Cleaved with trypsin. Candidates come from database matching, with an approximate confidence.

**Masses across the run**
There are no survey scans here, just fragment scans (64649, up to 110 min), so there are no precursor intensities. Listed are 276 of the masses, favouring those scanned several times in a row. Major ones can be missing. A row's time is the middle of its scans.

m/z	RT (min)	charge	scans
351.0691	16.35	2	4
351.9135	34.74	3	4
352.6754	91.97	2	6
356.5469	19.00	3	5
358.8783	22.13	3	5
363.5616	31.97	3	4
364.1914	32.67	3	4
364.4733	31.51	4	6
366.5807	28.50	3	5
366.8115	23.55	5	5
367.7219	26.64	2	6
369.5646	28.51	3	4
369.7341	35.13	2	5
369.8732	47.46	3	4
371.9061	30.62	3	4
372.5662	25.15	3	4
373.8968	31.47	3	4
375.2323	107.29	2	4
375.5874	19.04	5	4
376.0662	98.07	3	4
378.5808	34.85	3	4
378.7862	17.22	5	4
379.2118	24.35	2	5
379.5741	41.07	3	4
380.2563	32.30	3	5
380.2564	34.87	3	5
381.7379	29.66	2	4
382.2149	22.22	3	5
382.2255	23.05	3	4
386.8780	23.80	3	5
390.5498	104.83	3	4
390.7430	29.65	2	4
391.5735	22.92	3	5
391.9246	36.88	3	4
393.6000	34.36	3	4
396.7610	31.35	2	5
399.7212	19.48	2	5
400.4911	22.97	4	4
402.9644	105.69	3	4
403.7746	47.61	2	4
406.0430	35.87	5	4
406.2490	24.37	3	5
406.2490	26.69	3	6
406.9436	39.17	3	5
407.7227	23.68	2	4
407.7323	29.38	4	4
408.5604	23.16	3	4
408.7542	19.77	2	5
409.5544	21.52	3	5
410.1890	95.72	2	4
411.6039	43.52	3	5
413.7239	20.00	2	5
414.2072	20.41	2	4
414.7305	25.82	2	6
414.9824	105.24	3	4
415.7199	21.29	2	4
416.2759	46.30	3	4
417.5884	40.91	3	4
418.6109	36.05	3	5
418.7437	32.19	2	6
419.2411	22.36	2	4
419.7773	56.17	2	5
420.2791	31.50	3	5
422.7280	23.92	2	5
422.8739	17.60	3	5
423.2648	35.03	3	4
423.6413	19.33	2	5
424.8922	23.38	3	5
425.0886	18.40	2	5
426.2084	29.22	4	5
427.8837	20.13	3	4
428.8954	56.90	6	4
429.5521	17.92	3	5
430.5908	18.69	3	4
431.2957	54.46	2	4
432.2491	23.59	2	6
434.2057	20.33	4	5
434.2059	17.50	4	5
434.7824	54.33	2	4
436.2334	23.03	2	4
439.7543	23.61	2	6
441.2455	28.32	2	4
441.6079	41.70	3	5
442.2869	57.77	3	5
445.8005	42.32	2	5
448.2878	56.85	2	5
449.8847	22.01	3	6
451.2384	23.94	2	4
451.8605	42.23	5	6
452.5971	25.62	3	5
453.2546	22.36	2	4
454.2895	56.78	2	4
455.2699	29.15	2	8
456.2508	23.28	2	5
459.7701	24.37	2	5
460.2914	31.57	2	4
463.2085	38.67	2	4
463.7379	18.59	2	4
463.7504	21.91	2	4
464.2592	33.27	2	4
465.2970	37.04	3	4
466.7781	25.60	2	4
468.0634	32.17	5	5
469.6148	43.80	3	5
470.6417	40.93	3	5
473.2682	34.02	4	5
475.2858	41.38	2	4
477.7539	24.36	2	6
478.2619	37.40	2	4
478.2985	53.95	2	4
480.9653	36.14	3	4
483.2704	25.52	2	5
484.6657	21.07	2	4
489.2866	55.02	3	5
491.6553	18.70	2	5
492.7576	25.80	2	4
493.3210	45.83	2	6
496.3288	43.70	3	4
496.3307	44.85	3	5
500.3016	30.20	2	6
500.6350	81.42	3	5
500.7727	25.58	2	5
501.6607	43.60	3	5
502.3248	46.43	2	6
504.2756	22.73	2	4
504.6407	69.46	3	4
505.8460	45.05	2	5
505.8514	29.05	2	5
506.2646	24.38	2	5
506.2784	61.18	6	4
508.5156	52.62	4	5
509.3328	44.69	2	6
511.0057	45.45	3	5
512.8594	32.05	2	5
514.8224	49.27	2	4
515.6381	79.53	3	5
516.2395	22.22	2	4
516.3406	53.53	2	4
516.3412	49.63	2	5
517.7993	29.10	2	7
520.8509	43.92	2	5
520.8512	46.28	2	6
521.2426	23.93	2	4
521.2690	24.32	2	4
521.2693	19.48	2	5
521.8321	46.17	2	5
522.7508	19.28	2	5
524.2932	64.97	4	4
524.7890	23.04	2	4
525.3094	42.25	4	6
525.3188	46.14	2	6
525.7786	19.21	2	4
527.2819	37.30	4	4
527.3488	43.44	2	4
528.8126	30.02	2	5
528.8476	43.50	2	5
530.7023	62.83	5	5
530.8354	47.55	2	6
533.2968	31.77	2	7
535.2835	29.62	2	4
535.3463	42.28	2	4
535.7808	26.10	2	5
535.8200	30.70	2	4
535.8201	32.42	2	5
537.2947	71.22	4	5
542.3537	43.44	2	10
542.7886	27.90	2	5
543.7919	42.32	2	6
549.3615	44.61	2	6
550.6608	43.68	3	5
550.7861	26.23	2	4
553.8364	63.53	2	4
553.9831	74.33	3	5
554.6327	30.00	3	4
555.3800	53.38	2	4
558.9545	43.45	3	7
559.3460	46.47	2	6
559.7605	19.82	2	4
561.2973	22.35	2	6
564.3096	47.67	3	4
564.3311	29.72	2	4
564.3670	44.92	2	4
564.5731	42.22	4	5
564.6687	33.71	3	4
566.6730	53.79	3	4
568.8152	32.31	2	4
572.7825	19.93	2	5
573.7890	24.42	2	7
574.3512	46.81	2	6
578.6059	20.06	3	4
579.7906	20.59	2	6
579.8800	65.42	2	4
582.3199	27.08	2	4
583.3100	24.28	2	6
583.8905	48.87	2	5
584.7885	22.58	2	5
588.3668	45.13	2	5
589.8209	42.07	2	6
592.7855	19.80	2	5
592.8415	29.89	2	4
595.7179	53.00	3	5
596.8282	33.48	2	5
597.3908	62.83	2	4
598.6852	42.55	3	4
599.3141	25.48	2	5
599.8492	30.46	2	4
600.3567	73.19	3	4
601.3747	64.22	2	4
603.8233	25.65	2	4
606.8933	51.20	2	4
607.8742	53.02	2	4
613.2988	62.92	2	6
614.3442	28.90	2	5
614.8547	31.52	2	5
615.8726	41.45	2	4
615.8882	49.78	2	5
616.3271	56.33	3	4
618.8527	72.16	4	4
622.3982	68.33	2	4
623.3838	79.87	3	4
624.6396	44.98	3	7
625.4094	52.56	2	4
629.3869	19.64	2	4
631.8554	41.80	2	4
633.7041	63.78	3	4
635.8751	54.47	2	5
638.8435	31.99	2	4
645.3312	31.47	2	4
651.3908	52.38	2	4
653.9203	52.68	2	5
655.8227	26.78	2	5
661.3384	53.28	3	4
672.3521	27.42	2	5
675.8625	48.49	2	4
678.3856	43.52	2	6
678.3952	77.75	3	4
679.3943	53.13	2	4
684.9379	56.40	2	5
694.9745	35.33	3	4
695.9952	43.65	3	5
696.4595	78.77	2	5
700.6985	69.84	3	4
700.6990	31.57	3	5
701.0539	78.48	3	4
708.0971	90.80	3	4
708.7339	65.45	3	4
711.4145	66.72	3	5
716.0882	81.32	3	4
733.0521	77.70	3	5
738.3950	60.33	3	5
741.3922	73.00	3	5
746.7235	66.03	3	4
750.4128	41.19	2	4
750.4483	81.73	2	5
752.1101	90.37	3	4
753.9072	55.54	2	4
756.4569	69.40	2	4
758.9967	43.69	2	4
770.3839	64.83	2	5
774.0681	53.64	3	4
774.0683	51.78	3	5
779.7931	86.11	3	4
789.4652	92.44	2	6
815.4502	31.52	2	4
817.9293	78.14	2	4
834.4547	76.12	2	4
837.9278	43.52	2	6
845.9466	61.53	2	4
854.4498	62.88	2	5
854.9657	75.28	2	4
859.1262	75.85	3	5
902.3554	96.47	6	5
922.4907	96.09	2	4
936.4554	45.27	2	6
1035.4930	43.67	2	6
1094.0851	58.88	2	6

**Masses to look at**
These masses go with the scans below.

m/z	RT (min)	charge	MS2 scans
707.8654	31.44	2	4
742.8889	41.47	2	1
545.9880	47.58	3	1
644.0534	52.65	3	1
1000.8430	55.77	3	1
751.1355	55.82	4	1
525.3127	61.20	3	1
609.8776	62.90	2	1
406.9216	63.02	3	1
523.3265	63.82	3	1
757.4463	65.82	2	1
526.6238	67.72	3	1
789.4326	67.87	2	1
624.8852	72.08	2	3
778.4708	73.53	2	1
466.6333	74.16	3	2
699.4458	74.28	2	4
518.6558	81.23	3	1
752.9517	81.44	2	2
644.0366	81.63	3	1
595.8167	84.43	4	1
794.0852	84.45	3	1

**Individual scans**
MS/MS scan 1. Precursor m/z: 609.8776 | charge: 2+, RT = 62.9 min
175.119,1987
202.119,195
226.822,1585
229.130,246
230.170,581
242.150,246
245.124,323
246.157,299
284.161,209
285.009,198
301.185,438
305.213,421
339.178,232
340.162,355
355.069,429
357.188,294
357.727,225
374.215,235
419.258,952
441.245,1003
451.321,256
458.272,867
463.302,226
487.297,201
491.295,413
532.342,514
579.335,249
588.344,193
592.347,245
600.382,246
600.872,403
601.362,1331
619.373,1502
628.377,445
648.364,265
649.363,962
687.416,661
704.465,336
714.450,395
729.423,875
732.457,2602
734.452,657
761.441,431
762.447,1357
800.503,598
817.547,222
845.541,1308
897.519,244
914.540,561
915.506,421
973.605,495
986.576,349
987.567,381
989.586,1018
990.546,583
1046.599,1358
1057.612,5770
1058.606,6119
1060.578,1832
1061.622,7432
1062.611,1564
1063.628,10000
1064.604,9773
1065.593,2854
Hits:
#1 (+304.21)-NLSLLQAR (99%)
Fragment assignments:
175.119,1987 y1
202.119,195 ?
226.822,1585 ?
229.130,246 y2-NH3
230.170,581 ?
242.150,246 ?
245.124,323 ?
246.157,299 y2
284.161,209 ?
285.009,198 ?
301.185,438 ?
305.213,421 whole tag
339.178,232 ?
340.162,355 ?
355.069,429 ?
357.188,294 y3-NH3
357.727,225 ?
374.215,235 y3
419.258,952 b1
441.245,1003 ?
451.321,256 ?
458.272,867 ?
463.302,226 ?
487.297,201 y4
491.295,413 ?
532.342,514 b2
579.335,249 ?
588.344,193 ?
592.347,245 ?
600.382,246 y5
600.872,403 p-H2O^2
601.362,1331 p-NH3^2
619.373,1502 b3
628.377,445 ?
648.364,265 ?
649.363,962 ?
687.416,661 y6
704.465,336 a4
714.450,395 b4-H2O
729.423,875 ?
732.457,2602 b4
734.452,657 ?
761.441,431 ?
762.447,1357 ?
800.503,598 y7
817.547,222 a5
845.541,1308 b5
897.519,244 ?
914.540,561 ?
915.506,421 ?
973.605,495 b6
986.576,349 ?
987.567,381 ?
989.586,1018 ?
990.546,583 ?
1046.599,1358 ?
1057.612,5770 ?
1058.606,6119 ?
1060.578,1832 ?
1061.622,7432 ?
1062.611,1564 ?
1063.628,10000 ?
1064.604,9773 ?
1065.593,2854 ?
Likely co-fragmented peptide: (+304.21)-WTGIPVSR [z=2] - y4 (458.272) | y6 (628.377) | b3 (649.363) | y7 (729.423) | b4 (762.447)

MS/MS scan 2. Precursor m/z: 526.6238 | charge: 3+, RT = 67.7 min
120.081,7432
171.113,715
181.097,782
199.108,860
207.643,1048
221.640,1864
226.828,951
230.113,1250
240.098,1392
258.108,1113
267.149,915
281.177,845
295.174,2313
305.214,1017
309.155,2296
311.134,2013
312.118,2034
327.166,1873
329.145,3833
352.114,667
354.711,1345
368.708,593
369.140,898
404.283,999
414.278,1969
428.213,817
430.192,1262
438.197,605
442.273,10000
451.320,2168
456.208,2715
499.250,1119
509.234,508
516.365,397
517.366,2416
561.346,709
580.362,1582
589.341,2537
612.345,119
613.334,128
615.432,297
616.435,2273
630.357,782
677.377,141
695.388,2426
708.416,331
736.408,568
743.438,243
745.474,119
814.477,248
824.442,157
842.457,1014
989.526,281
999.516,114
Hits:
#1 (+304.21)-HFFFDEK(+304.21) (99%)
Fragment assignments:
120.081,7432 imm(F)
171.113,715 ?
181.097,782 ?
199.108,860 ?
207.643,1048 ?
221.640,1864 b1^2
226.828,951 ?
230.113,1250 ?
240.098,1392 ?
258.108,1113 ?
267.149,915 ?
281.177,845 ?
295.174,2313 b2^2
305.214,1017 whole tag
309.155,2296 ?
311.134,2013 ?
312.118,2034 ?
327.166,1873 ?
329.145,3833 ?
352.114,667 ?
354.711,1345 ?
368.708,593 b3^2
369.140,898 ?
404.283,999 ?
414.278,1969 a1
428.213,817 ?
430.192,1262 ?
438.197,605 ?
442.273,10000 b1
451.320,2168 y1
456.208,2715 ?
499.250,1119 ?
509.234,508 ?
516.365,397 ?
517.366,2416 ?
561.346,709 a2
580.362,1582 y2
589.341,2537 b2
612.345,119 ?
613.334,128 ?
615.432,297 ?
616.435,2273 ?
630.357,782 ?
677.377,141 y3-H2O
695.388,2426 y3
708.416,331 a3
736.408,568 b3
743.438,243 ?
745.474,119 ?
814.477,248 ?
824.442,157 y4-H2O
842.457,1014 y4
989.526,281 y5
999.516,114 ?

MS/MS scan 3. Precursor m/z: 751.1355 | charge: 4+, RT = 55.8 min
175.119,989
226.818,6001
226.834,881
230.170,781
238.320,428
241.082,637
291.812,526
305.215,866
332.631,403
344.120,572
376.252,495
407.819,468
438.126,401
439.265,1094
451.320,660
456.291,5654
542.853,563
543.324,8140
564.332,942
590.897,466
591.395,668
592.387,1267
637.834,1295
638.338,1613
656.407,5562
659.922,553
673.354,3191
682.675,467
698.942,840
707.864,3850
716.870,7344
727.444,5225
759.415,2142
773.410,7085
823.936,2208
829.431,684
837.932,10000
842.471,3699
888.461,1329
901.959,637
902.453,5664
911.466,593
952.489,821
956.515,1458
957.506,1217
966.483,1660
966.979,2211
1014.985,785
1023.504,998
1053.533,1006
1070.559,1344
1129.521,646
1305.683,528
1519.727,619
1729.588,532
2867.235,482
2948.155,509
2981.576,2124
Hits:
#1 (+304.21)-ASTPAQRQQ(+0.98)ASLEEQNNDALSPAIR via the M+1 peak (30%)
#2 (+304.21)-ASTPAQRQ(+0.98)QASLEEQNNDALSPAIR via the M+1 peak (30%)
#3 (+304.21)-ASTPAQ(+0.98)RQQASLEEQNNDALSPAIR via the M+1 peak (25%)
Fragment assignments, taking the likeliest candidate:
175.119,989 y1
226.818,6001 ?
226.834,881 ?
230.170,781 ?
238.320,428 ?
241.082,637 ?
291.812,526 ?
305.215,866 whole tag
332.631,403 ?
344.120,572 int NND
376.252,495 b1
407.819,468 ?
438.126,401 ?
439.265,1094 y4-NH3
451.320,660 ?
456.291,5654 y4
542.853,563 ?
543.324,8140 y5
564.332,942 b3
590.897,466 ?
591.395,668 ?
592.387,1267 ?
637.834,1295 ?
638.338,1613 ?
656.407,5562 y6
659.922,553 ?
673.354,3191 ?
682.675,467 ?
698.942,840 ?
707.864,3850 b11-NH3^2
716.870,7344 ?
727.444,5225 y7
759.415,2142 ?
773.410,7085 ?
823.936,2208 ?
829.431,684 ?
837.932,10000 ?
842.471,3699 y8
888.461,1329 ?
901.959,637 b14^2
902.453,5664 b14^2 M+1
911.466,593 ?
952.489,821 ?
956.515,1458 y9
957.506,1217 ?
966.483,1660 ?
966.979,2211 ?
1014.985,785 ?
1023.504,998 ?
1053.533,1006 y10-NH3
1070.559,1344 y10
1129.521,646 ?
1305.683,528 ?
1519.727,619 ?
1729.588,532 ?
2867.235,482 ?
2948.155,509 ?
2981.576,2124 ?

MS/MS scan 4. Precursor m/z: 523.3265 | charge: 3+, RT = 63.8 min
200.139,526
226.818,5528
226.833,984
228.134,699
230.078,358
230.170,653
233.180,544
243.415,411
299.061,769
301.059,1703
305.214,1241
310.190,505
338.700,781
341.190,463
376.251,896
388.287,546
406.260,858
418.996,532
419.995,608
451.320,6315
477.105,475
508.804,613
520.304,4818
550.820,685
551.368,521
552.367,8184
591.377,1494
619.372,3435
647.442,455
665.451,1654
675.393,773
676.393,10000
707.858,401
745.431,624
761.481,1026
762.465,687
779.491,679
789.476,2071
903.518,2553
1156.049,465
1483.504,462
Hits:
#1 (+304.21)-TGGVGLNLTK(+304.21) (99%)
Fragment assignments:
200.139,526 int LN-CO
226.818,5528 ?
226.833,984 ?
228.134,699 int LN
230.078,358 ?
230.170,653 ?
233.180,544 ?
243.415,411 ?
299.061,769 ?
301.059,1703 ?
305.214,1241 whole tag
310.190,505 ?
338.700,781 ?
341.190,463 ?
376.251,896 ?
388.287,546 ?
406.260,858 b1
418.996,532 ?
419.995,608 ?
451.320,6315 y1
477.105,475 ?
508.804,613 ?
520.304,4818 b3
550.820,685 ?
551.368,521 ?
552.367,8184 y2
591.377,1494 a4
619.372,3435 b4
647.442,455 y3-H2O
665.451,1654 y3
675.393,773 ?
676.393,10000 b5
707.858,401 ?
745.431,624 ?
761.481,1026 y4-H2O
762.465,687 y4-NH3
779.491,679 y4
789.476,2071 b6
903.518,2553 b7
1156.049,465 ?
1483.504,462 ?

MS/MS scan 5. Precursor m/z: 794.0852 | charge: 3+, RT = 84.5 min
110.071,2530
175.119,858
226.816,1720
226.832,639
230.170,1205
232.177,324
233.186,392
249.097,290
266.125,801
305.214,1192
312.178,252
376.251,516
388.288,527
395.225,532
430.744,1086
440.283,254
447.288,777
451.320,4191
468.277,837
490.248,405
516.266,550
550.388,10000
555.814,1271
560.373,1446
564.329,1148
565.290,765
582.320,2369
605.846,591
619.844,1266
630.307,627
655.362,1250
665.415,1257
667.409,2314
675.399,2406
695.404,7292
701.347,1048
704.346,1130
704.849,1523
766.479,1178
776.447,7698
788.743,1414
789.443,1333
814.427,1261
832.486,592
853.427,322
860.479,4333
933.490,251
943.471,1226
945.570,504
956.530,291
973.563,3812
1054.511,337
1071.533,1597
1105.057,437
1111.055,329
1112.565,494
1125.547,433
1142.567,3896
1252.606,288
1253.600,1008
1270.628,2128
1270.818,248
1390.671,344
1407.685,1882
Hits:
#1 (+304.21)-AAIDNAIHQAQELANGFHR (99%)
Fragment assignments:
110.071,2530 imm(H)
175.119,858 y1
226.816,1720 ?
226.832,639 ?
230.170,1205 ?
232.177,324 ?
233.186,392 ?
249.097,290 ?
266.125,801 int HQ
305.214,1192 whole tag
312.178,252 y2
376.251,516 b1
388.288,527 ?
395.225,532 ?
430.744,1086 ?
440.283,254 ?
447.288,777 b2
451.320,4191 ?
468.277,837 ?
490.248,405 ?
516.266,550 y4
550.388,10000 ?
555.814,1271 b8^2
560.373,1446 b3
564.329,1148 ?
565.290,765 ?
582.320,2369 ?
605.846,591 ?
619.844,1266 b9^2
630.307,627 y5
655.362,1250 b10^2
665.415,1257 ?
667.409,2314 ?
675.399,2406 b4
695.404,7292 ?
701.347,1048 y6
704.346,1130 y12^2
704.849,1523 y12^2 M+1
766.479,1178 ?
776.447,7698 ?
788.743,1414 ?
789.443,1333 b5
814.427,1261 y7
832.486,592 a6
853.427,322 y15^2
860.479,4333 b6
933.490,251 ?
943.471,1226 y8
945.570,504 a7
956.530,291 b7-NH3
973.563,3812 b7
1054.511,337 y9-NH3
1071.533,1597 y9
1105.057,437 ?
1111.055,329 ?
1112.565,494 ?
1125.547,433 y10-NH3
1142.567,3896 y10
1252.606,288 y11-H2O
1253.600,1008 y11-NH3
1270.628,2128 y11
1270.818,248 ?
1390.671,344 y12-NH3
1407.685,1882 y12

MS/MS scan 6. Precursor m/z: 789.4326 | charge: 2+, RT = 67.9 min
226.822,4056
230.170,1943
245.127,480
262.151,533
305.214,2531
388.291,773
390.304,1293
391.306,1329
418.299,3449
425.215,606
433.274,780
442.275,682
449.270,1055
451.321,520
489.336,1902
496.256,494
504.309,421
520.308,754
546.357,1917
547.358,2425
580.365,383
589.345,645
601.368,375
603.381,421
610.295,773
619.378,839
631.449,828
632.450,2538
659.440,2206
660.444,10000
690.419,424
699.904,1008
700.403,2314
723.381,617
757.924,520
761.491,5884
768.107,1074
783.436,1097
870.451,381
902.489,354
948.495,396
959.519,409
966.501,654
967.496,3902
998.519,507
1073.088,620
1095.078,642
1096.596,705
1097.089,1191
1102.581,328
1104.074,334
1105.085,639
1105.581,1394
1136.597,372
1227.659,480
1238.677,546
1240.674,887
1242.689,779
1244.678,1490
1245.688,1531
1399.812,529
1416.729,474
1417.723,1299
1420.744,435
Same neutral mass as scan 2, in a different charge state and at about the same time. The peaks in common include scan 2's b1, b2, y1 and y2.
Hits:
#1 (+304.21)-HFFFDEK(+304.21) (90%)
Fragment assignments:
226.822,4056 ?
230.170,1943 ?
245.127,480 ?
262.151,533 ?
305.214,2531 whole tag
388.291,773 ?
390.304,1293 ?
391.306,1329 ?
418.299,3449 ?
425.215,606 ?
433.274,780 ?
442.275,682 b1
449.270,1055 ?
451.321,520 y1
489.336,1902 ?
496.256,494 ?
504.309,421 ?
520.308,754 ?
546.357,1917 ?
547.358,2425 ?
580.365,383 y2
589.345,645 b2
601.368,375 ?
603.381,421 ?
610.295,773 ?
619.378,839 ?
631.449,828 ?
632.450,2538 ?
659.440,2206 ?
660.444,10000 ?
690.419,424 ?
699.904,1008 ?
700.403,2314 ?
723.381,617 ?
757.924,520 ?
761.491,5884 ?
768.107,1074 ?
783.436,1097 ?
870.451,381 ?
902.489,354 ?
948.495,396 ?
959.519,409 ?
966.501,654 ?
967.496,3902 ?
998.519,507 ?
1073.088,620 ?
1095.078,642 ?
1096.596,705 ?
1097.089,1191 ?
1102.581,328 ?
1104.074,334 ?
1105.085,639 ?
1105.581,1394 ?
1136.597,372 y6
1227.659,480 ?
1238.677,546 ?
1240.674,887 ?
1242.689,779 ?
1244.678,1490 ?
1245.688,1531 ?
1399.812,529 ?
1416.729,474 ?
1417.723,1299 ?
1420.744,435 ?
Likely co-fragmented peptide: (+304.21)-QAVTM(+15.99)DK(+304.21)PFLNAYSR [z=3] - y2 (262.151) | y3 (425.215) | y4 (496.256) | b2 (504.309) | b3 (603.381) | y5 (610.295) | y6 (723.381) | y7 (870.451) | y8 (967.496) | y9 (1399.812)

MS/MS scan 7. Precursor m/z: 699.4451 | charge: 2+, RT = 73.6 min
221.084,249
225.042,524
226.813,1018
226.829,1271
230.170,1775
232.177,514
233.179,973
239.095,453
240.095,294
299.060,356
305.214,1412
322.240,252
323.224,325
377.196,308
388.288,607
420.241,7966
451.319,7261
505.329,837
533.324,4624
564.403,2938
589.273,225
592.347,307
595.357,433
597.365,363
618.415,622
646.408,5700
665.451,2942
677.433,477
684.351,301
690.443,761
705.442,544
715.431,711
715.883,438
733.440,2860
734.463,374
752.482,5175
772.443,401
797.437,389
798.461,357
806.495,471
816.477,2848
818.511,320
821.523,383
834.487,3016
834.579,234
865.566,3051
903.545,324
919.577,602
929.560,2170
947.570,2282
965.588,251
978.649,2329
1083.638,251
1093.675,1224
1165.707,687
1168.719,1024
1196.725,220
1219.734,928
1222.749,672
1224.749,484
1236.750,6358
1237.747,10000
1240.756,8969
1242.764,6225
Hits:
#1 (+304.21)-DILSTIK(+304.21) (95%)
Fragment assignments:
221.084,249 ?
225.042,524 ?
226.813,1018 ?
226.829,1271 ?
230.170,1775 ?
232.177,514 ?
233.179,973 ?
239.095,453 ?
240.095,294 ?
299.060,356 ?
305.214,1412 whole tag
322.240,252 ?
323.224,325 ?
377.196,308 ?
388.288,607 ?
420.241,7966 b1
451.319,7261 y1
505.329,837 a2
533.324,4624 b2
564.403,2938 y2
589.273,225 ?
592.347,307 ?
595.357,433 ?
597.365,363 ?
618.415,622 a3
646.408,5700 b3
665.451,2942 y3
677.433,477 ?
684.351,301 ?
690.443,761 p-H2O^2
705.442,544 a4
715.431,711 b4-H2O
715.883,438 ?
733.440,2860 b4
734.463,374 ?
752.482,5175 y4
772.443,401 ?
797.437,389 ?
798.461,357 ?
806.495,471 a5
816.477,2848 b5-H2O
818.511,320 ?
821.523,383 ?
834.487,3016 b5
834.579,234 ?
865.566,3051 y5
903.545,324 ?
919.577,602 a6
929.560,2170 b6-H2O
947.570,2282 b6
965.588,251 ?
978.649,2329 y6
1083.638,251 ?
1093.675,1224 ?
1165.707,687 ?
1168.719,1024 ?
1196.725,220 ?
1219.734,928 ?
1222.749,672 ?
1224.749,484 ?
1236.750,6358 ?
1237.747,10000 ?
1240.756,8969 ?
1242.764,6225 ?

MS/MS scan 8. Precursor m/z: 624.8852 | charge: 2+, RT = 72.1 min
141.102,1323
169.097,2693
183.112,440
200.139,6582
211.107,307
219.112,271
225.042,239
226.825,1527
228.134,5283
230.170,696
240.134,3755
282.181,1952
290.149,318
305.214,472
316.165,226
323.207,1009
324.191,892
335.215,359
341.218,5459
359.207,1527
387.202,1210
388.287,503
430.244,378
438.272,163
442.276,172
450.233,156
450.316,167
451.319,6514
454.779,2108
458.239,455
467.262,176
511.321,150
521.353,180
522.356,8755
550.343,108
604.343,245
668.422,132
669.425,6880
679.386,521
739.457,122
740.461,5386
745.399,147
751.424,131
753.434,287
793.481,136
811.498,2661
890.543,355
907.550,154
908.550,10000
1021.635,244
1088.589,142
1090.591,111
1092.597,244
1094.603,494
Hits:
#1 NLLPAAFAK(+304.21) (99%)
Fragment assignments:
141.102,1323 int PA-CO
169.097,2693 int PA
183.112,440 ?
200.139,6582 a2
211.107,307 b2-NH3
219.112,271 int AF
225.042,239 ?
226.825,1527 ?
228.134,5283 b2
230.170,696 ?
240.134,3755 int PAA
282.181,1952 int LPA
290.149,318 int AAF
305.214,472 whole tag
316.165,226 ?
323.207,1009 b3-H2O
324.191,892 b3-NH3
335.215,359 ?
341.218,5459 b3
359.207,1527 ?
387.202,1210 int PAAF
388.287,503 ?
430.244,378 ?
438.272,163 b4
442.276,172 ?
450.233,156 ?
450.316,167 ?
451.319,6514 y1
454.779,2108 y6^2
458.239,455 int PAAFA
467.262,176 ?
511.321,150 y7^2
521.353,180 ?
522.356,8755 y2
550.343,108 ?
604.343,245 ?
668.422,132 ?
669.425,6880 y3
679.386,521 ?
739.457,122 ?
740.461,5386 y4
745.399,147 ?
751.424,131 ?
753.434,287 ?
793.481,136 ?
811.498,2661 y5
890.543,355 ?
907.550,154 ?
908.550,10000 y6
1021.635,244 y7
1088.589,142 ?
1090.591,111 ?
1092.597,244 ?
1094.603,494 ?

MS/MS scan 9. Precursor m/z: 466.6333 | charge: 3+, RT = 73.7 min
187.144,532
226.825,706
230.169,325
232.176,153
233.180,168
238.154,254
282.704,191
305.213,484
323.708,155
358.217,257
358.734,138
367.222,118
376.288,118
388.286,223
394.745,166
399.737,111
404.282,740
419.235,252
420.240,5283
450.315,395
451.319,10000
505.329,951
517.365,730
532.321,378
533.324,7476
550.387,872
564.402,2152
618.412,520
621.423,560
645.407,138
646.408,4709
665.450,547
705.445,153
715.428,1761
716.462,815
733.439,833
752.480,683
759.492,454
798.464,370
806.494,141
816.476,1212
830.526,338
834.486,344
Same neutral mass as scan 7, in a different charge state and at about the same time. Shared peaks include that scan's b2, b3, b4, b5, y1, y2, y3 and y4.
Hits:
#1 (+304.21)-DILSTIK(+304.21) (95%)
Fragment assignments:
187.144,532 ?
226.825,706 ?
230.169,325 ?
232.176,153 ?
233.180,168 ?
238.154,254 ?
282.704,191 y2^2
305.213,484 whole tag
323.708,155 ?
358.217,257 ?
358.734,138 ?
367.222,118 ?
376.288,118 ?
388.286,223 ?
394.745,166 ?
399.737,111 ?
404.282,740 ?
419.235,252 ?
420.240,5283 b1
450.315,395 ?
451.319,10000 y1
505.329,951 a2
517.365,730 ?
532.321,378 ?
533.324,7476 b2
550.387,872 ?
564.402,2152 y2
618.412,520 a3
621.423,560 ?
645.407,138 ?
646.408,4709 b3
665.450,547 y3
705.445,153 a4
715.428,1761 b4-H2O
716.462,815 ?
733.439,833 b4
752.480,683 y4
759.492,454 ?
798.464,370 ?
806.494,141 a5
816.476,1212 b5-H2O
830.526,338 ?
834.486,344 b5

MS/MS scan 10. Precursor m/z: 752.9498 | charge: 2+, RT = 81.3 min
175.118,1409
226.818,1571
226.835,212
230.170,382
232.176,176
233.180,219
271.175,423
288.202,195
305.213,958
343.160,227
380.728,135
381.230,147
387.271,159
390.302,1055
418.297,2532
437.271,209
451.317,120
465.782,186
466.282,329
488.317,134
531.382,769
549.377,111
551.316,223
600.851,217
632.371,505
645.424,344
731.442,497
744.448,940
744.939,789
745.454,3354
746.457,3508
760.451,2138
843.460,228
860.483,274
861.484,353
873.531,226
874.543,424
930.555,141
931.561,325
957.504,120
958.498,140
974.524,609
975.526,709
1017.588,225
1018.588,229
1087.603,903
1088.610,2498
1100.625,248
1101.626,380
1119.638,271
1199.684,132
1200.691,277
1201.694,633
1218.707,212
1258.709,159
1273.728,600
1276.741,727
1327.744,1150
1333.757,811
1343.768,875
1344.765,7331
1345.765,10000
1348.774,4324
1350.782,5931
Hits:
#1 (+304.21)-IINDLGSTVLR (90%)
Fragment assignments:
175.118,1409 y1
226.818,1571 ?
226.835,212 ?
230.170,382 ?
232.176,176 ?
233.180,219 ?
271.175,423 y2-NH3
288.202,195 y2
305.213,958 whole tag
343.160,227 int IND
380.728,135 ?
381.230,147 ?
387.271,159 y3
390.302,1055 a1
418.297,2532 b1
437.271,209 ?
451.317,120 ?
465.782,186 ?
466.282,329 ?
488.317,134 y4
531.382,769 b2
549.377,111 ?
551.316,223 ?
600.851,217 ?
632.371,505 y6
645.424,344 b3
731.442,497 ?
744.448,940 ?
744.939,789 ?
745.454,3354 y7
746.457,3508 ?
760.451,2138 b4
843.460,228 y8-NH3
860.483,274 y8
861.484,353 ?
873.531,226 b5
874.543,424 ?
930.555,141 b6
931.561,325 ?
957.504,120 y9-NH3
958.498,140 ?
974.524,609 y9
975.526,709 y9 M+1
1017.588,225 b7
1018.588,229 b7 M+1
1087.603,903 y10
1088.610,2498 ?
1100.625,248 b8-H2O
1101.626,380 ?
1119.638,271 ?
1199.684,132 b9-H2O
1200.691,277 ?
1201.694,633 ?
1218.707,212 ?
1258.709,159 ?
1273.728,600 ?
1276.741,727 ?
1327.744,1150 ?
1333.757,811 ?
1343.768,875 ?
1344.765,7331 ?
1345.765,10000 ?
1348.774,4324 ?
1350.782,5931 ?

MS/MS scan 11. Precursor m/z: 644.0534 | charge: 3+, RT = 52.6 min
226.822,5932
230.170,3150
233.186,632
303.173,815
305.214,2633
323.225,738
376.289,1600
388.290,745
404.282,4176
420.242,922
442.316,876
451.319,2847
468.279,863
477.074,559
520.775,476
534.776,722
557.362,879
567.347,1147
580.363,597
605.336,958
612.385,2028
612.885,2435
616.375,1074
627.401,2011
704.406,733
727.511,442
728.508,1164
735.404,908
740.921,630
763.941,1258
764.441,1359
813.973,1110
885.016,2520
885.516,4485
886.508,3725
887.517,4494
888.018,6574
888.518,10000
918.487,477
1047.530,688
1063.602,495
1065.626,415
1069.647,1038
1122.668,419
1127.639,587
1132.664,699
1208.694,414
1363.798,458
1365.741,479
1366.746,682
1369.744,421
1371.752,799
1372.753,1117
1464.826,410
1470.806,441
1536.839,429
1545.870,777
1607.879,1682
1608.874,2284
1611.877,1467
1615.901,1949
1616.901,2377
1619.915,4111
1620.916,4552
Hits:
#1 (+304.21)-VYSYTEK(+304.21)K(+304.21) (90%)
Fragment assignments:
226.822,5932 ?
230.170,3150 ?
233.186,632 ?
303.173,815 ?
305.214,2633 whole tag
323.225,738 ?
376.289,1600 a1
388.290,745 ?
404.282,4176 b1
420.242,922 ?
442.316,876 y2^2
451.319,2847 y1
468.279,863 ?
477.074,559 ?
520.775,476 ?
534.776,722 ?
557.362,879 y4^2
567.347,1147 b2
580.363,597 ?
605.336,958 ?
612.385,2028 ?
612.885,2435 ?
616.375,1074 ?
627.401,2011 ?
704.406,733 ?
727.511,442 ?
728.508,1164 ?
735.404,908 ?
740.921,630 ?
763.941,1258 y7^2
764.441,1359 y7^2 M+1
813.973,1110 ?
885.016,2520 ?
885.516,4485 ?
886.508,3725 ?
887.517,4494 ?
888.018,6574 ?
888.518,10000 ?
918.487,477 b5
1047.530,688 b6
1063.602,495 ?
1065.626,415 ?
1069.647,1038 ?
1122.668,419 ?
1127.639,587 ?
1132.664,699 ?
1208.694,414 ?
1363.798,458 y6
1365.741,479 ?
1366.746,682 ?
1369.744,421 ?
1371.752,799 ?
1372.753,1117 ?
1464.826,410 ?
1470.806,441 ?
1536.839,429 ?
1545.870,777 ?
1607.879,1682 ?
1608.874,2284 ?
1611.877,1467 ?
1615.901,1949 ?
1616.901,2377 ?
1619.915,4111 ?
1620.916,4552 ?

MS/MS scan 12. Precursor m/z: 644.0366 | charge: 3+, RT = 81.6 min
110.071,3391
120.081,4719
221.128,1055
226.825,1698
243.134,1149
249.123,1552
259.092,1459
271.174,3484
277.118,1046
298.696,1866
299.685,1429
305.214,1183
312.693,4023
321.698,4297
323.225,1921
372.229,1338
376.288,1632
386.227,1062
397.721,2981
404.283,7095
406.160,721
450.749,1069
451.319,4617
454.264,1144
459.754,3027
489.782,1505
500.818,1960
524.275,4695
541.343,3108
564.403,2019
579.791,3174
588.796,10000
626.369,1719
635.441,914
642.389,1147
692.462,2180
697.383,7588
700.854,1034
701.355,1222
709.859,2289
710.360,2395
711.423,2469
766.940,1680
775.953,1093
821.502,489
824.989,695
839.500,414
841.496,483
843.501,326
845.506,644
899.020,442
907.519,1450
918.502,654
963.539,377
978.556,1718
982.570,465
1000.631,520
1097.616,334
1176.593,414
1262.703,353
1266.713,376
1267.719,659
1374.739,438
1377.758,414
Hits:
#1 (+304.21)-GTSFPIAMEGALK(+304.21) (99%)
Fragment assignments:
110.071,3391 ?
120.081,4719 imm(F)
221.128,1055 ?
226.825,1698 ?
243.134,1149 ?
249.123,1552 ?
259.092,1459 ?
271.174,3484 ?
277.118,1046 ?
298.696,1866 ?
299.685,1429 ?
305.214,1183 whole tag
312.693,4023 ?
321.698,4297 ?
323.225,1921 ?
372.229,1338 ?
376.288,1632 ?
386.227,1062 ?
397.721,2981 ?
404.283,7095 ?
406.160,721 ?
450.749,1069 ?
451.319,4617 y1
454.264,1144 ?
459.754,3027 ?
489.782,1505 ?
500.818,1960 ?
524.275,4695 ?
541.343,3108 ?
564.403,2019 y2
579.791,3174 ?
588.796,10000 ?
626.369,1719 ?
635.441,914 y3
642.389,1147 ?
692.462,2180 y4
697.383,7588 b4
700.854,1034 ?
701.355,1222 ?
709.859,2289 ?
710.360,2395 ?
711.423,2469 ?
766.940,1680 ?
775.953,1093 ?
821.502,489 y5
824.989,695 ?
839.500,414 ?
841.496,483 ?
843.501,326 ?
845.506,644 ?
899.020,442 ?
907.519,1450 b6
918.502,654 ?
963.539,377 ?
978.556,1718 b7
982.570,465 ?
1000.631,520 ?
1097.616,334 ?
1176.593,414 ?
1262.703,353 ?
1266.713,376 ?
1267.719,659 ?
1374.739,438 ?
1377.758,414 ?

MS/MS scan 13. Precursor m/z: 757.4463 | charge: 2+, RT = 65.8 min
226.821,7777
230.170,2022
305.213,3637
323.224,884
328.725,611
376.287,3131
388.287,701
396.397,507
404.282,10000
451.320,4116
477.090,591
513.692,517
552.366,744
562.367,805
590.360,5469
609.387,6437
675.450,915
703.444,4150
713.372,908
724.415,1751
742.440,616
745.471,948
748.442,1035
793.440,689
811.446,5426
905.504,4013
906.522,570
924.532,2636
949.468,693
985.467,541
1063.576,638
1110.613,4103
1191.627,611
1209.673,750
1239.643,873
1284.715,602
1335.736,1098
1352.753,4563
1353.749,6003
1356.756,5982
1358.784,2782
Hits:
#1 (+304.21)-VWISDGTK(+304.21) (99%)
Fragment assignments:
226.821,7777 ?
230.170,2022 ?
305.213,3637 whole tag
323.224,884 ?
328.725,611 ?
376.287,3131 a1
388.287,701 ?
396.397,507 ?
404.282,10000 b1
451.320,4116 y1
477.090,591 ?
513.692,517 ?
552.366,744 y2
562.367,805 a2
590.360,5469 b2
609.387,6437 y3
675.450,915 a3
703.444,4150 b3
713.372,908 ?
724.415,1751 y4
742.440,616 ?
745.471,948 ?
748.442,1035 p-H2O^2
793.440,689 y5-H2O
811.446,5426 y5
905.504,4013 b5
906.522,570 y6-H2O
924.532,2636 y6
949.468,693 ?
985.467,541 ?
1063.576,638 b7
1110.613,4103 y7
1191.627,611 ?
1209.673,750 ?
1239.643,873 ?
1284.715,602 ?
1335.736,1098 ?
1352.753,4563 ?
1353.749,6003 ?
1356.756,5982 ?
1358.784,2782 ?

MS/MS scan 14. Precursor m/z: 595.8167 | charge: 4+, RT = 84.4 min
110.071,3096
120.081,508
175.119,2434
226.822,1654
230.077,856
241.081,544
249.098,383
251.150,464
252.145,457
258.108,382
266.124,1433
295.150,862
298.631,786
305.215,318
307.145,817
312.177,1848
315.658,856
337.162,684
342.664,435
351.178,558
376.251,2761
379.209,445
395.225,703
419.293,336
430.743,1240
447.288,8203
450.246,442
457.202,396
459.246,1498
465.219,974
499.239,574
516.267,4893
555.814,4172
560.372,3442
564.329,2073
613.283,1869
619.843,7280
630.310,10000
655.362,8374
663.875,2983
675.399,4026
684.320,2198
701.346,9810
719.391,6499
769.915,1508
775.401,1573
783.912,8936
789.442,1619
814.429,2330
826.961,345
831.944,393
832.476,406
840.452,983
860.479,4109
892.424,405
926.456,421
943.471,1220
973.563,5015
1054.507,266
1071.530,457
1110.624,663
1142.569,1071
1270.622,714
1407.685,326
The same neutral mass as scan 5, at another charge and at about the same time. Shared peaks include scan 5's y5, y6, y7, y8, y9, y10, y11 and y12.
Hits:
#1 (+304.21)-AAIDNAIHQAQELANGFHR (99%)
Fragment assignments:
110.071,3096 imm(H)
120.081,508 imm(F)
175.119,2434 y1
226.822,1654 ?
230.077,856 int DN
241.081,544 ?
249.098,383 ?
251.150,464 int IH
252.145,457 ?
258.108,382 int QE
266.124,1433 int HQ
295.150,862 y2-NH3
298.631,786 ?
305.215,318 whole tag
307.145,817 y5-NH3^2
312.177,1848 y2
315.658,856 y5^2
337.162,684 int HQA
342.664,435 y6-NH3^2
351.178,558 y6^2
376.251,2761 b1
379.209,445 int IHQ
395.225,703 ?
419.293,336 a2
430.743,1240 ?
447.288,8203 b2
450.246,442 int AIHQ
457.202,396 int QAQE
459.246,1498 y3
465.219,974 int HQAQ
499.239,574 y4-NH3
516.267,4893 y4
555.814,4172 b8^2
560.372,3442 b3
564.329,2073 ?
613.283,1869 y5-NH3
619.843,7280 b9^2
630.310,10000 y5
655.362,8374 b10^2
663.875,2983 ?
675.399,4026 b4
684.320,2198 y6-NH3
701.346,9810 y6
719.391,6499 b11^2
769.915,1508 ?
775.401,1573 b12-NH3^2
783.912,8936 b12^2
789.442,1619 b5
814.429,2330 y7
826.961,345 ?
831.944,393 b13-NH3^2
832.476,406 ?
840.452,983 b13^2
860.479,4109 b6
892.424,405 ?
926.456,421 ?
943.471,1220 y8
973.563,5015 b7
1054.507,266 y9-NH3
1071.530,457 y9
1110.624,663 b8
1142.569,1071 y10
1270.622,714 y11
1407.685,326 y12

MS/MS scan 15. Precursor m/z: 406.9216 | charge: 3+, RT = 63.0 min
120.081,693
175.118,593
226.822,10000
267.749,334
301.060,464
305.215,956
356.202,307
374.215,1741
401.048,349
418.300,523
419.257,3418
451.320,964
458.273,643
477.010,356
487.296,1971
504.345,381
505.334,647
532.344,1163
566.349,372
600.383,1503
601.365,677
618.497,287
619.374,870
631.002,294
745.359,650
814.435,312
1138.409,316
Same neutral mass as scan 1, at another charge and at about the same time. Shared peaks include that scan's b1, b2, b3, y1, y3, y4 and y5.
Hits:
#1 (+304.21)-NLSLLQAR (99%)
Fragment assignments:
120.081,693 ?
175.118,593 y1
226.822,10000 ?
267.749,334 ?
301.060,464 ?
305.215,956 whole tag
356.202,307 y3-H2O
374.215,1741 y3
401.048,349 ?
418.300,523 ?
419.257,3418 b1
451.320,964 ?
458.273,643 ?
477.010,356 ?
487.296,1971 y4
504.345,381 a2
505.334,647 ?
532.344,1163 b2
566.349,372 ?
600.383,1503 y5
601.365,677 b3-H2O
618.497,287 ?
619.374,870 b3
631.002,294 ?
745.359,650 ?
814.435,312 ?
1138.409,316 ?

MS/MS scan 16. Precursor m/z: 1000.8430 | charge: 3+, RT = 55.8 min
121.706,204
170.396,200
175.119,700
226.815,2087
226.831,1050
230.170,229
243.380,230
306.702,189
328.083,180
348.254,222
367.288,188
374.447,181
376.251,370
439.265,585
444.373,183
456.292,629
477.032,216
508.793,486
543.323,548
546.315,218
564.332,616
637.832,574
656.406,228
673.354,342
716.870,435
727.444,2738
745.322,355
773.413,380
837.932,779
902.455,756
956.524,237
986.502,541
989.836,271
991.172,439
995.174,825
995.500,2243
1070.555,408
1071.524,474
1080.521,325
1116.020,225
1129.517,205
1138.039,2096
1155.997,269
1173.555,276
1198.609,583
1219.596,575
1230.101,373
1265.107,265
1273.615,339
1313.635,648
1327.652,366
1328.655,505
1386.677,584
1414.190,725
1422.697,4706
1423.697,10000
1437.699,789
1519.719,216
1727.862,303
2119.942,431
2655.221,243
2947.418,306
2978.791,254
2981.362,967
Hits:
#1 (+304.21)-ASTPAQRQ(+0.98)QASLEEQNNDALSPAIR (35%)
#2 (+304.21)-ASTPAQRQQ(+0.98)ASLEEQNNDALSPAIR (35%)
#3 (+304.21)-ASTPAQRQQASLEEQNNDALSPAIR via the M+1 peak (15%)
Fragment assignments, taking the likeliest candidate:
121.706,204 ?
170.396,200 ?
175.119,700 y1
226.815,2087 ?
226.831,1050 ?
230.170,229 ?
243.380,230 ?
306.702,189 ?
328.083,180 ?
348.254,222 a1
367.288,188 ?
374.447,181 ?
376.251,370 b1
439.265,585 y4-NH3
444.373,183 ?
456.292,629 y4
477.032,216 ?
508.793,486 b7^2
543.323,548 y5
546.315,218 b3-H2O
564.332,616 b3
637.832,574 ?
656.406,228 y6
673.354,342 ?
716.870,435 ?
727.444,2738 y7
745.322,355 ?
773.413,380 ?
837.932,779 ?
902.455,756 ?
956.524,237 y9
986.502,541 ?
989.836,271 ?
991.172,439 ?
995.174,825 p-NH3^3
995.500,2243 p-NH3^3 M+1
1070.555,408 y10
1071.524,474 b17-NH3^2
1080.521,325 ?
1116.020,225 ?
1129.517,205 ?
1138.039,2096 ?
1155.997,269 ?
1173.555,276 ?
1198.609,583 y11
1219.596,575 ?
1230.101,373 ?
1265.107,265 ?
1273.615,339 ?
1313.635,648 ?
1327.652,366 y12
1328.655,505 y12 M+1
1386.677,584 ?
1414.190,725 ?
1422.697,4706 ?
1423.697,10000 ?
1437.699,789 ?
1519.719,216 ?
1727.862,303 y16
2119.942,431 ?
2655.221,243 ?
2947.418,306 ?
2978.791,254 ?
2981.362,967 ?

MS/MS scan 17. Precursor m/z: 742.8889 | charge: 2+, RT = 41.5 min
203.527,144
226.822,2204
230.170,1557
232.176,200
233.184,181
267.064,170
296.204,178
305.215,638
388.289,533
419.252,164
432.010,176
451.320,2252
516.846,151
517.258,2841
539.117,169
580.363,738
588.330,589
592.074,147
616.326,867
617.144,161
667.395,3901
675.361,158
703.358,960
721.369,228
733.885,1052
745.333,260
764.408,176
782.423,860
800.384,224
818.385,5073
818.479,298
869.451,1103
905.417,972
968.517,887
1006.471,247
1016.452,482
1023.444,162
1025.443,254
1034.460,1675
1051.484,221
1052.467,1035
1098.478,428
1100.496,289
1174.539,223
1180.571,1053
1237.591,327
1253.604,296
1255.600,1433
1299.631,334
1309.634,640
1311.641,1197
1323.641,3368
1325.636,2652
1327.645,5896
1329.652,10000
Hits:
#1 (+304.21)-N(-17.03)DVSDSEK(+304.21) (65%)
Fragment assignments:
203.527,144 ?
226.822,2204 ?
230.170,1557 ?
232.176,200 ?
233.184,181 ?
267.064,170 ?
296.204,178 ?
305.215,638 whole tag
388.289,533 ?
419.252,164 ?
432.010,176 ?
451.320,2252 y1
516.846,151 ?
517.258,2841 b2
539.117,169 ?
580.363,738 y2
588.330,589 a3
592.074,147 ?
616.326,867 b3
617.144,161 ?
667.395,3901 y3
675.361,158 a4
703.358,960 b4
721.369,228 ?
733.885,1052 p-H2O^2
745.333,260 ?
764.408,176 y4-H2O
782.423,860 y4
800.384,224 ?
818.385,5073 b5
818.479,298 ?
869.451,1103 y5
905.417,972 b6
968.517,887 y6
1006.471,247 a7
1016.452,482 b7-H2O
1023.444,162 ?
1025.443,254 ?
1034.460,1675 b7
1051.484,221 ?
1052.467,1035 ?
1098.478,428 ?
1100.496,289 ?
1174.539,223 ?
1180.571,1053 ?
1237.591,327 ?
1253.604,296 ?
1255.600,1433 ?
1299.631,334 ?
1309.634,640 ?
1311.641,1197 ?
1323.641,3368 ?
1325.636,2652 ?
1327.645,5896 ?
1329.652,10000 ?

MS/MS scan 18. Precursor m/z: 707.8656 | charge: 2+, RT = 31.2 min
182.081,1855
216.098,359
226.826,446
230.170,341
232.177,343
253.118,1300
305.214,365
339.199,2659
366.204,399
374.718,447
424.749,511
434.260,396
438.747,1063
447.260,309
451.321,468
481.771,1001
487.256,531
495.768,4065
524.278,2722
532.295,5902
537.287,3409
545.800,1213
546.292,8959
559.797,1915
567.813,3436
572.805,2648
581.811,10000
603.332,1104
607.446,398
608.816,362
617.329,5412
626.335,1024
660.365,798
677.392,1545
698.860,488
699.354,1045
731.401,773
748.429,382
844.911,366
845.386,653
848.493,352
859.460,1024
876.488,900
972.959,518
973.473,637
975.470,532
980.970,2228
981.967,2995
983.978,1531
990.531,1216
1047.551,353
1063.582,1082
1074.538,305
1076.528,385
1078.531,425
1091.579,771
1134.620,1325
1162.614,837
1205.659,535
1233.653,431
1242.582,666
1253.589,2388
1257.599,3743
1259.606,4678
Hits:
#1 (+304.21)-RTDAQNTAAY (99%)
Fragment assignments:
182.081,1855 y1
216.098,359 int NT
226.826,446 ?
230.170,341 ?
232.177,343 ?
253.118,1300 y2
305.214,365 whole tag
339.199,2659 ?
366.204,399 ?
374.718,447 ?
424.749,511 ?
434.260,396 ?
438.747,1063 b5^2
447.260,309 ?
451.321,468 ?
481.771,1001 ?
487.256,531 b6-NH3^2
495.768,4065 b6^2
524.278,2722 ?
532.295,5902 ?
537.287,3409 b7-H2O^2
545.800,1213 ?
546.292,8959 b7^2
559.797,1915 ?
567.813,3436 ?
572.805,2648 b8-H2O^2
581.811,10000 b8^2
603.332,1104 ?
607.446,398 ?
608.816,362 b9-NH3^2
617.329,5412 b9^2
626.335,1024 ?
660.365,798 b3-NH3
677.392,1545 b3
698.860,488 p-H2O^2
699.354,1045 p-NH3^2
731.401,773 b4-NH3
748.429,382 b4
844.911,366 ?
845.386,653 ?
848.493,352 a5
859.460,1024 b5-NH3
876.488,900 b5
972.959,518 ?
973.473,637 ?
975.470,532 ?
980.970,2228 ?
981.967,2995 ?
983.978,1531 ?
990.531,1216 b6
1047.551,353 ?
1063.582,1082 a7
1074.538,305 ?
1076.528,385 ?
1078.531,425 ?
1091.579,771 b7
1134.620,1325 a8
1162.614,837 b8
1205.659,535 a9
1233.653,431 b9
1242.582,666 ?
1253.589,2388 ?
1257.599,3743 ?
1259.606,4678 ?

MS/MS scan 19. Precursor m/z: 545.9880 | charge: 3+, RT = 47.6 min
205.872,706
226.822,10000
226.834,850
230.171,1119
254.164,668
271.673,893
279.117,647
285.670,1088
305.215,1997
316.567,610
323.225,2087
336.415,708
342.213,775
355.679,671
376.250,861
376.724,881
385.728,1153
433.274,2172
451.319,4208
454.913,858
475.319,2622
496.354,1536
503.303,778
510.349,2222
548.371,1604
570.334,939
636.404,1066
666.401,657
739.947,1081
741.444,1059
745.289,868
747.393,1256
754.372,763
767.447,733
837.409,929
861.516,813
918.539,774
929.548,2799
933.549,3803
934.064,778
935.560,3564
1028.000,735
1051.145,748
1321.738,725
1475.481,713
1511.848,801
Hits:
#1 (+304.21)-QHLSVMGQK(+304.21) (99%)
Fragment assignments:
205.872,706 ?
226.822,10000 ?
226.834,850 ?
230.171,1119 ?
254.164,668 ?
271.673,893 ?
279.117,647 ?
285.670,1088 b2^2
305.215,1997 whole tag
316.567,610 ?
323.225,2087 ?
336.415,708 ?
342.213,775 b3^2
355.679,671 ?
376.250,861 ?
376.724,881 b4-H2O^2
385.728,1153 b4^2
433.274,2172 b1
451.319,4208 y1
454.913,858 ?
475.319,2622 ?
496.354,1536 ?
503.303,778 ?
510.349,2222 ?
548.371,1604 ?
570.334,939 b2
636.404,1066 y3
666.401,657 b3-NH3
739.947,1081 ?
741.444,1059 ?
745.289,868 ?
747.393,1256 ?
754.372,763 ?
767.447,733 y4
837.409,929 ?
861.516,813 ?
918.539,774 ?
929.548,2799 ?
933.549,3803 ?
934.064,778 ?
935.560,3564 ?
1028.000,735 ?
1051.145,748 ?
1321.738,725 ?
1475.481,713 ?
1511.848,801 ?

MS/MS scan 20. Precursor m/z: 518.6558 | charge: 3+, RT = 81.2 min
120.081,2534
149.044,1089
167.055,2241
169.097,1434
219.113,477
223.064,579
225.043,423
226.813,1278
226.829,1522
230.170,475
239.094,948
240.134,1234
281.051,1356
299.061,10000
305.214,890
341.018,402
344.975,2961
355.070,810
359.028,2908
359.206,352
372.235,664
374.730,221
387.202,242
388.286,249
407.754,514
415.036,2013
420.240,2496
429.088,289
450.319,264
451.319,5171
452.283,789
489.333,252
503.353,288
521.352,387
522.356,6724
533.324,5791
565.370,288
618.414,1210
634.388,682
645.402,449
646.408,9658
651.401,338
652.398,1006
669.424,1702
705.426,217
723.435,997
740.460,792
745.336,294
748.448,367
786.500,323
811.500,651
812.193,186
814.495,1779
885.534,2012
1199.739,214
Compared with scan 8, this peptide measures about 305.19 Da heavier. Recurring here: that scan's y1, y2, y3, y4 and y5. Moved by the same mass: scan 8's b2 to 533.324, b3 to 646.408.
Hits:
#1 (+304.21)-N(+0.98)LLPAAFAK(+304.21) (99%)
Fragment assignments:
120.081,2534 imm(F)
149.044,1089 ?
167.055,2241 ?
169.097,1434 int PA
219.113,477 int AF
223.064,579 ?
225.043,423 ?
226.813,1278 ?
226.829,1522 ?
230.170,475 ?
239.094,948 ?
240.134,1234 int PAA
281.051,1356 ?
299.061,10000 ?
305.214,890 whole tag
341.018,402 ?
344.975,2961 ?
355.070,810 ?
359.028,2908 ?
359.206,352 ?
372.235,664 ?
374.730,221 ?
387.202,242 int PAAF
388.286,249 ?
407.754,514 ?
415.036,2013 ?
420.240,2496 b1
429.088,289 ?
450.319,264 ?
451.319,5171 y1
452.283,789 ?
489.333,252 ?
503.353,288 ?
521.352,387 ?
522.356,6724 y2
533.324,5791 b2
565.370,288 ?
618.414,1210 a3
634.388,682 ?
645.402,449 ?
646.408,9658 b3
651.401,338 ?
652.398,1006 y3-NH3
669.424,1702 y3
705.426,217 ?
723.435,997 y4-NH3
740.460,792 y4
745.336,294 ?
748.448,367 ?
786.500,323 a5
811.500,651 y5
812.193,186 ?
814.495,1779 b5
885.534,2012 b6
1199.739,214 ?

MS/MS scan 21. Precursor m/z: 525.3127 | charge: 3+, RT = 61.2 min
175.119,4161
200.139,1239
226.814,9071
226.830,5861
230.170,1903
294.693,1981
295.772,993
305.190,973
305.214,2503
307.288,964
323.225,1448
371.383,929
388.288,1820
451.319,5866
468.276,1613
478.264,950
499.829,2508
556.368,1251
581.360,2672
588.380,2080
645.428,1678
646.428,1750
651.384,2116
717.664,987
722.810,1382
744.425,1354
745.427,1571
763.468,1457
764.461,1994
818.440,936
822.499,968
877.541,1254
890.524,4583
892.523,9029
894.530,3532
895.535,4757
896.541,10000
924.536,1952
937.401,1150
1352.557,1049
Hits:
#1 (+304.21)-YLYLEHK(+304.21) (50%)
Fragment assignments:
175.119,4161 ?
200.139,1239 ?
226.814,9071 ?
226.830,5861 ?
230.170,1903 ?
294.693,1981 y2^2
295.772,993 ?
305.190,973 ?
305.214,2503 whole tag
307.288,964 ?
323.225,1448 ?
371.383,929 ?
388.288,1820 ?
451.319,5866 y1
468.276,1613 b1
478.264,950 ?
499.829,2508 ?
556.368,1251 ?
581.360,2672 b2
588.380,2080 y2
645.428,1678 ?
646.428,1750 ?
651.384,2116 ?
717.664,987 ?
722.810,1382 ?
744.425,1354 b3
745.427,1571 ?
763.468,1457 ?
764.461,1994 ?
818.440,936 ?
822.499,968 ?
877.541,1254 ?
890.524,4583 ?
892.523,9029 ?
894.530,3532 ?
895.535,4757 ?
896.541,10000 ?
924.536,1952 ?
937.401,1150 ?
1352.557,1049 ?

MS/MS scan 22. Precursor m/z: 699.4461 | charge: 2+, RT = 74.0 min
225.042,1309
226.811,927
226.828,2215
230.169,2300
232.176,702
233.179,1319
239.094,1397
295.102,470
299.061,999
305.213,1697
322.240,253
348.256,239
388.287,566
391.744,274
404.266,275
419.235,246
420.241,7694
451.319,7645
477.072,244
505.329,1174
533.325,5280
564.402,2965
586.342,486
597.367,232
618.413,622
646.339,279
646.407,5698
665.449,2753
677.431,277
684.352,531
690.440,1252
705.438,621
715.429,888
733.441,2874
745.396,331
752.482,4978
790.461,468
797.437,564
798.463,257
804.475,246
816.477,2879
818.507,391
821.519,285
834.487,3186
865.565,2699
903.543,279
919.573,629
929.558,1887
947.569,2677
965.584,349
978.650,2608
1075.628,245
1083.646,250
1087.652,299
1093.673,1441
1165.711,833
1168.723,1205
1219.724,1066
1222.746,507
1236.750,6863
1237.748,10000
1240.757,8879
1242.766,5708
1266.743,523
The same neutral mass as scan 9, in a different charge state and at about the same time. The peaks in common include scan 9's b2, b3, b4, b5, y1, y2, y3 and y4.
Hits:
#1 (+304.21)-DILSTIK(+304.21) (95%)
Fragment assignments:
225.042,1309 ?
226.811,927 ?
226.828,2215 ?
230.169,2300 ?
232.176,702 ?
233.179,1319 ?
239.094,1397 ?
295.102,470 ?
299.061,999 ?
305.213,1697 whole tag
322.240,253 ?
348.256,239 ?
388.287,566 ?
391.744,274 ?
404.266,275 ?
419.235,246 ?
420.241,7694 b1
451.319,7645 y1
477.072,244 ?
505.329,1174 a2
533.325,5280 b2
564.402,2965 y2
586.342,486 ?
597.367,232 ?
618.413,622 a3
646.339,279 ?
646.407,5698 b3
665.449,2753 y3
677.431,277 ?
684.352,531 ?
690.440,1252 p-H2O^2
705.438,621 ?
715.429,888 b4-H2O
733.441,2874 b4
745.396,331 ?
752.482,4978 y4
790.461,468 ?
797.437,564 ?
798.463,257 ?
804.475,246 ?
816.477,2879 b5-H2O
818.507,391 ?
821.519,285 ?
834.487,3186 b5
865.565,2699 y5
903.543,279 ?
919.573,629 a6
929.558,1887 b6-H2O
947.569,2677 b6
965.584,349 ?
978.650,2608 y6
1075.628,245 ?
1083.646,250 ?
1087.652,299 ?
1093.673,1441 ?
1165.711,833 ?
1168.723,1205 ?
1219.724,1066 ?
1222.746,507 ?
1236.750,6863 ?
1237.748,10000 ?
1240.757,8879 ?
1242.766,5708 ?
1266.743,523 ?

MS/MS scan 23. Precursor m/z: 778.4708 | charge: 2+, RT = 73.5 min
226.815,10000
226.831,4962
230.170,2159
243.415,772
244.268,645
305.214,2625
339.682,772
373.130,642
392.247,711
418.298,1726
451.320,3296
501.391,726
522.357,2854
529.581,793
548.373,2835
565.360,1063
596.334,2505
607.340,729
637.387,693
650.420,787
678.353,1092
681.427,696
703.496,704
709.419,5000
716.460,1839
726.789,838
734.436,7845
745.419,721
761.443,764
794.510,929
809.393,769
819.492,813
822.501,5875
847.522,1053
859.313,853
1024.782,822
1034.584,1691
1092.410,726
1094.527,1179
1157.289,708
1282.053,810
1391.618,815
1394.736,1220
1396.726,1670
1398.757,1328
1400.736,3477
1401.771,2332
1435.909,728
Hits:
#1 (+304.21)-SGFLIPN(+0.98)AK(+304.21) (99%)
Fragment assignments:
226.815,10000 ?
226.831,4962 ?
230.170,2159 ?
243.415,772 ?
244.268,645 ?
305.214,2625 whole tag
339.682,772 ?
373.130,642 ?
392.247,711 b1
418.298,1726 ?
451.320,3296 y1
501.391,726 ?
522.357,2854 y2
529.581,793 ?
548.373,2835 ?
565.360,1063 ?
596.334,2505 b3
607.340,729 ?
637.387,693 y3
650.420,787 ?
678.353,1092 ?
681.427,696 a4
703.496,704 ?
709.419,5000 b4
716.460,1839 ?
726.789,838 ?
734.436,7845 y4
745.419,721 ?
761.443,764 ?
794.510,929 a5
809.393,769 ?
819.492,813 ?
822.501,5875 b5
847.522,1053 y5
859.313,853 ?
1024.782,822 ?
1034.584,1691 b7
1092.410,726 ?
1094.527,1179 ?
1157.289,708 ?
1282.053,810 ?
1391.618,815 ?
1394.736,1220 ?
1396.726,1670 ?
1398.757,1328 ?
1400.736,3477 ?
1401.771,2332 ?
1435.909,728 ?

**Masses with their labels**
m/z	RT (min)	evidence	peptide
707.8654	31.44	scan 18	(+304.21)-RTDAQNTAAY
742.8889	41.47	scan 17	(+304.21)-N(-17.03)DVSDSEK(+304.21) (uncertain)
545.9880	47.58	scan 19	(+304.21)-QHLSVMGQK(+304.21)
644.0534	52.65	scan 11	(+304.21)-VYSYTEK(+304.21)K(+304.21)
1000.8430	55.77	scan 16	(+304.21)-ASTPAQRQ(+0.98)QASLEEQNNDALSPAIR (uncertain)
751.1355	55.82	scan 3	(+304.21)-ASTPAQRQQ(+0.98)ASLEEQNNDALSPAIR via the M+1 peak (uncertain)
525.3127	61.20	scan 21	(+304.21)-YLYLEHK(+304.21) (uncertain)
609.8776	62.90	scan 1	(+304.21)-NLSLLQAR
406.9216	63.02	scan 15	(+304.21)-NLSLLQAR
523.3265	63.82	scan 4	(+304.21)-TGGVGLNLTK(+304.21)
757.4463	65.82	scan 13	(+304.21)-VWISDGTK(+304.21)
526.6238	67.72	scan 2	(+304.21)-HFFFDEK(+304.21)
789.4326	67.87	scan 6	(+304.21)-HFFFDEK(+304.21)
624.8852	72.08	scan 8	NLLPAAFAK(+304.21)
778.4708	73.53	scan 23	(+304.21)-SGFLIPN(+0.98)AK(+304.21)
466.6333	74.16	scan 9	(+304.21)-DILSTIK(+304.21)
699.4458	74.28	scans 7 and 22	(+304.21)-DILSTIK(+304.21)
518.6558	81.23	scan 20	(+304.21)-N(+0.98)LLPAAFAK(+304.21)
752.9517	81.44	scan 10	(+304.21)-IINDLGSTVLR
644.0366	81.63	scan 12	(+304.21)-GTSFPIAMEGALK(+304.21)
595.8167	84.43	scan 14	(+304.21)-AAIDNAIHQAQELANGFHR
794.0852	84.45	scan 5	(+304.21)-AAIDNAIHQAQELANGFHR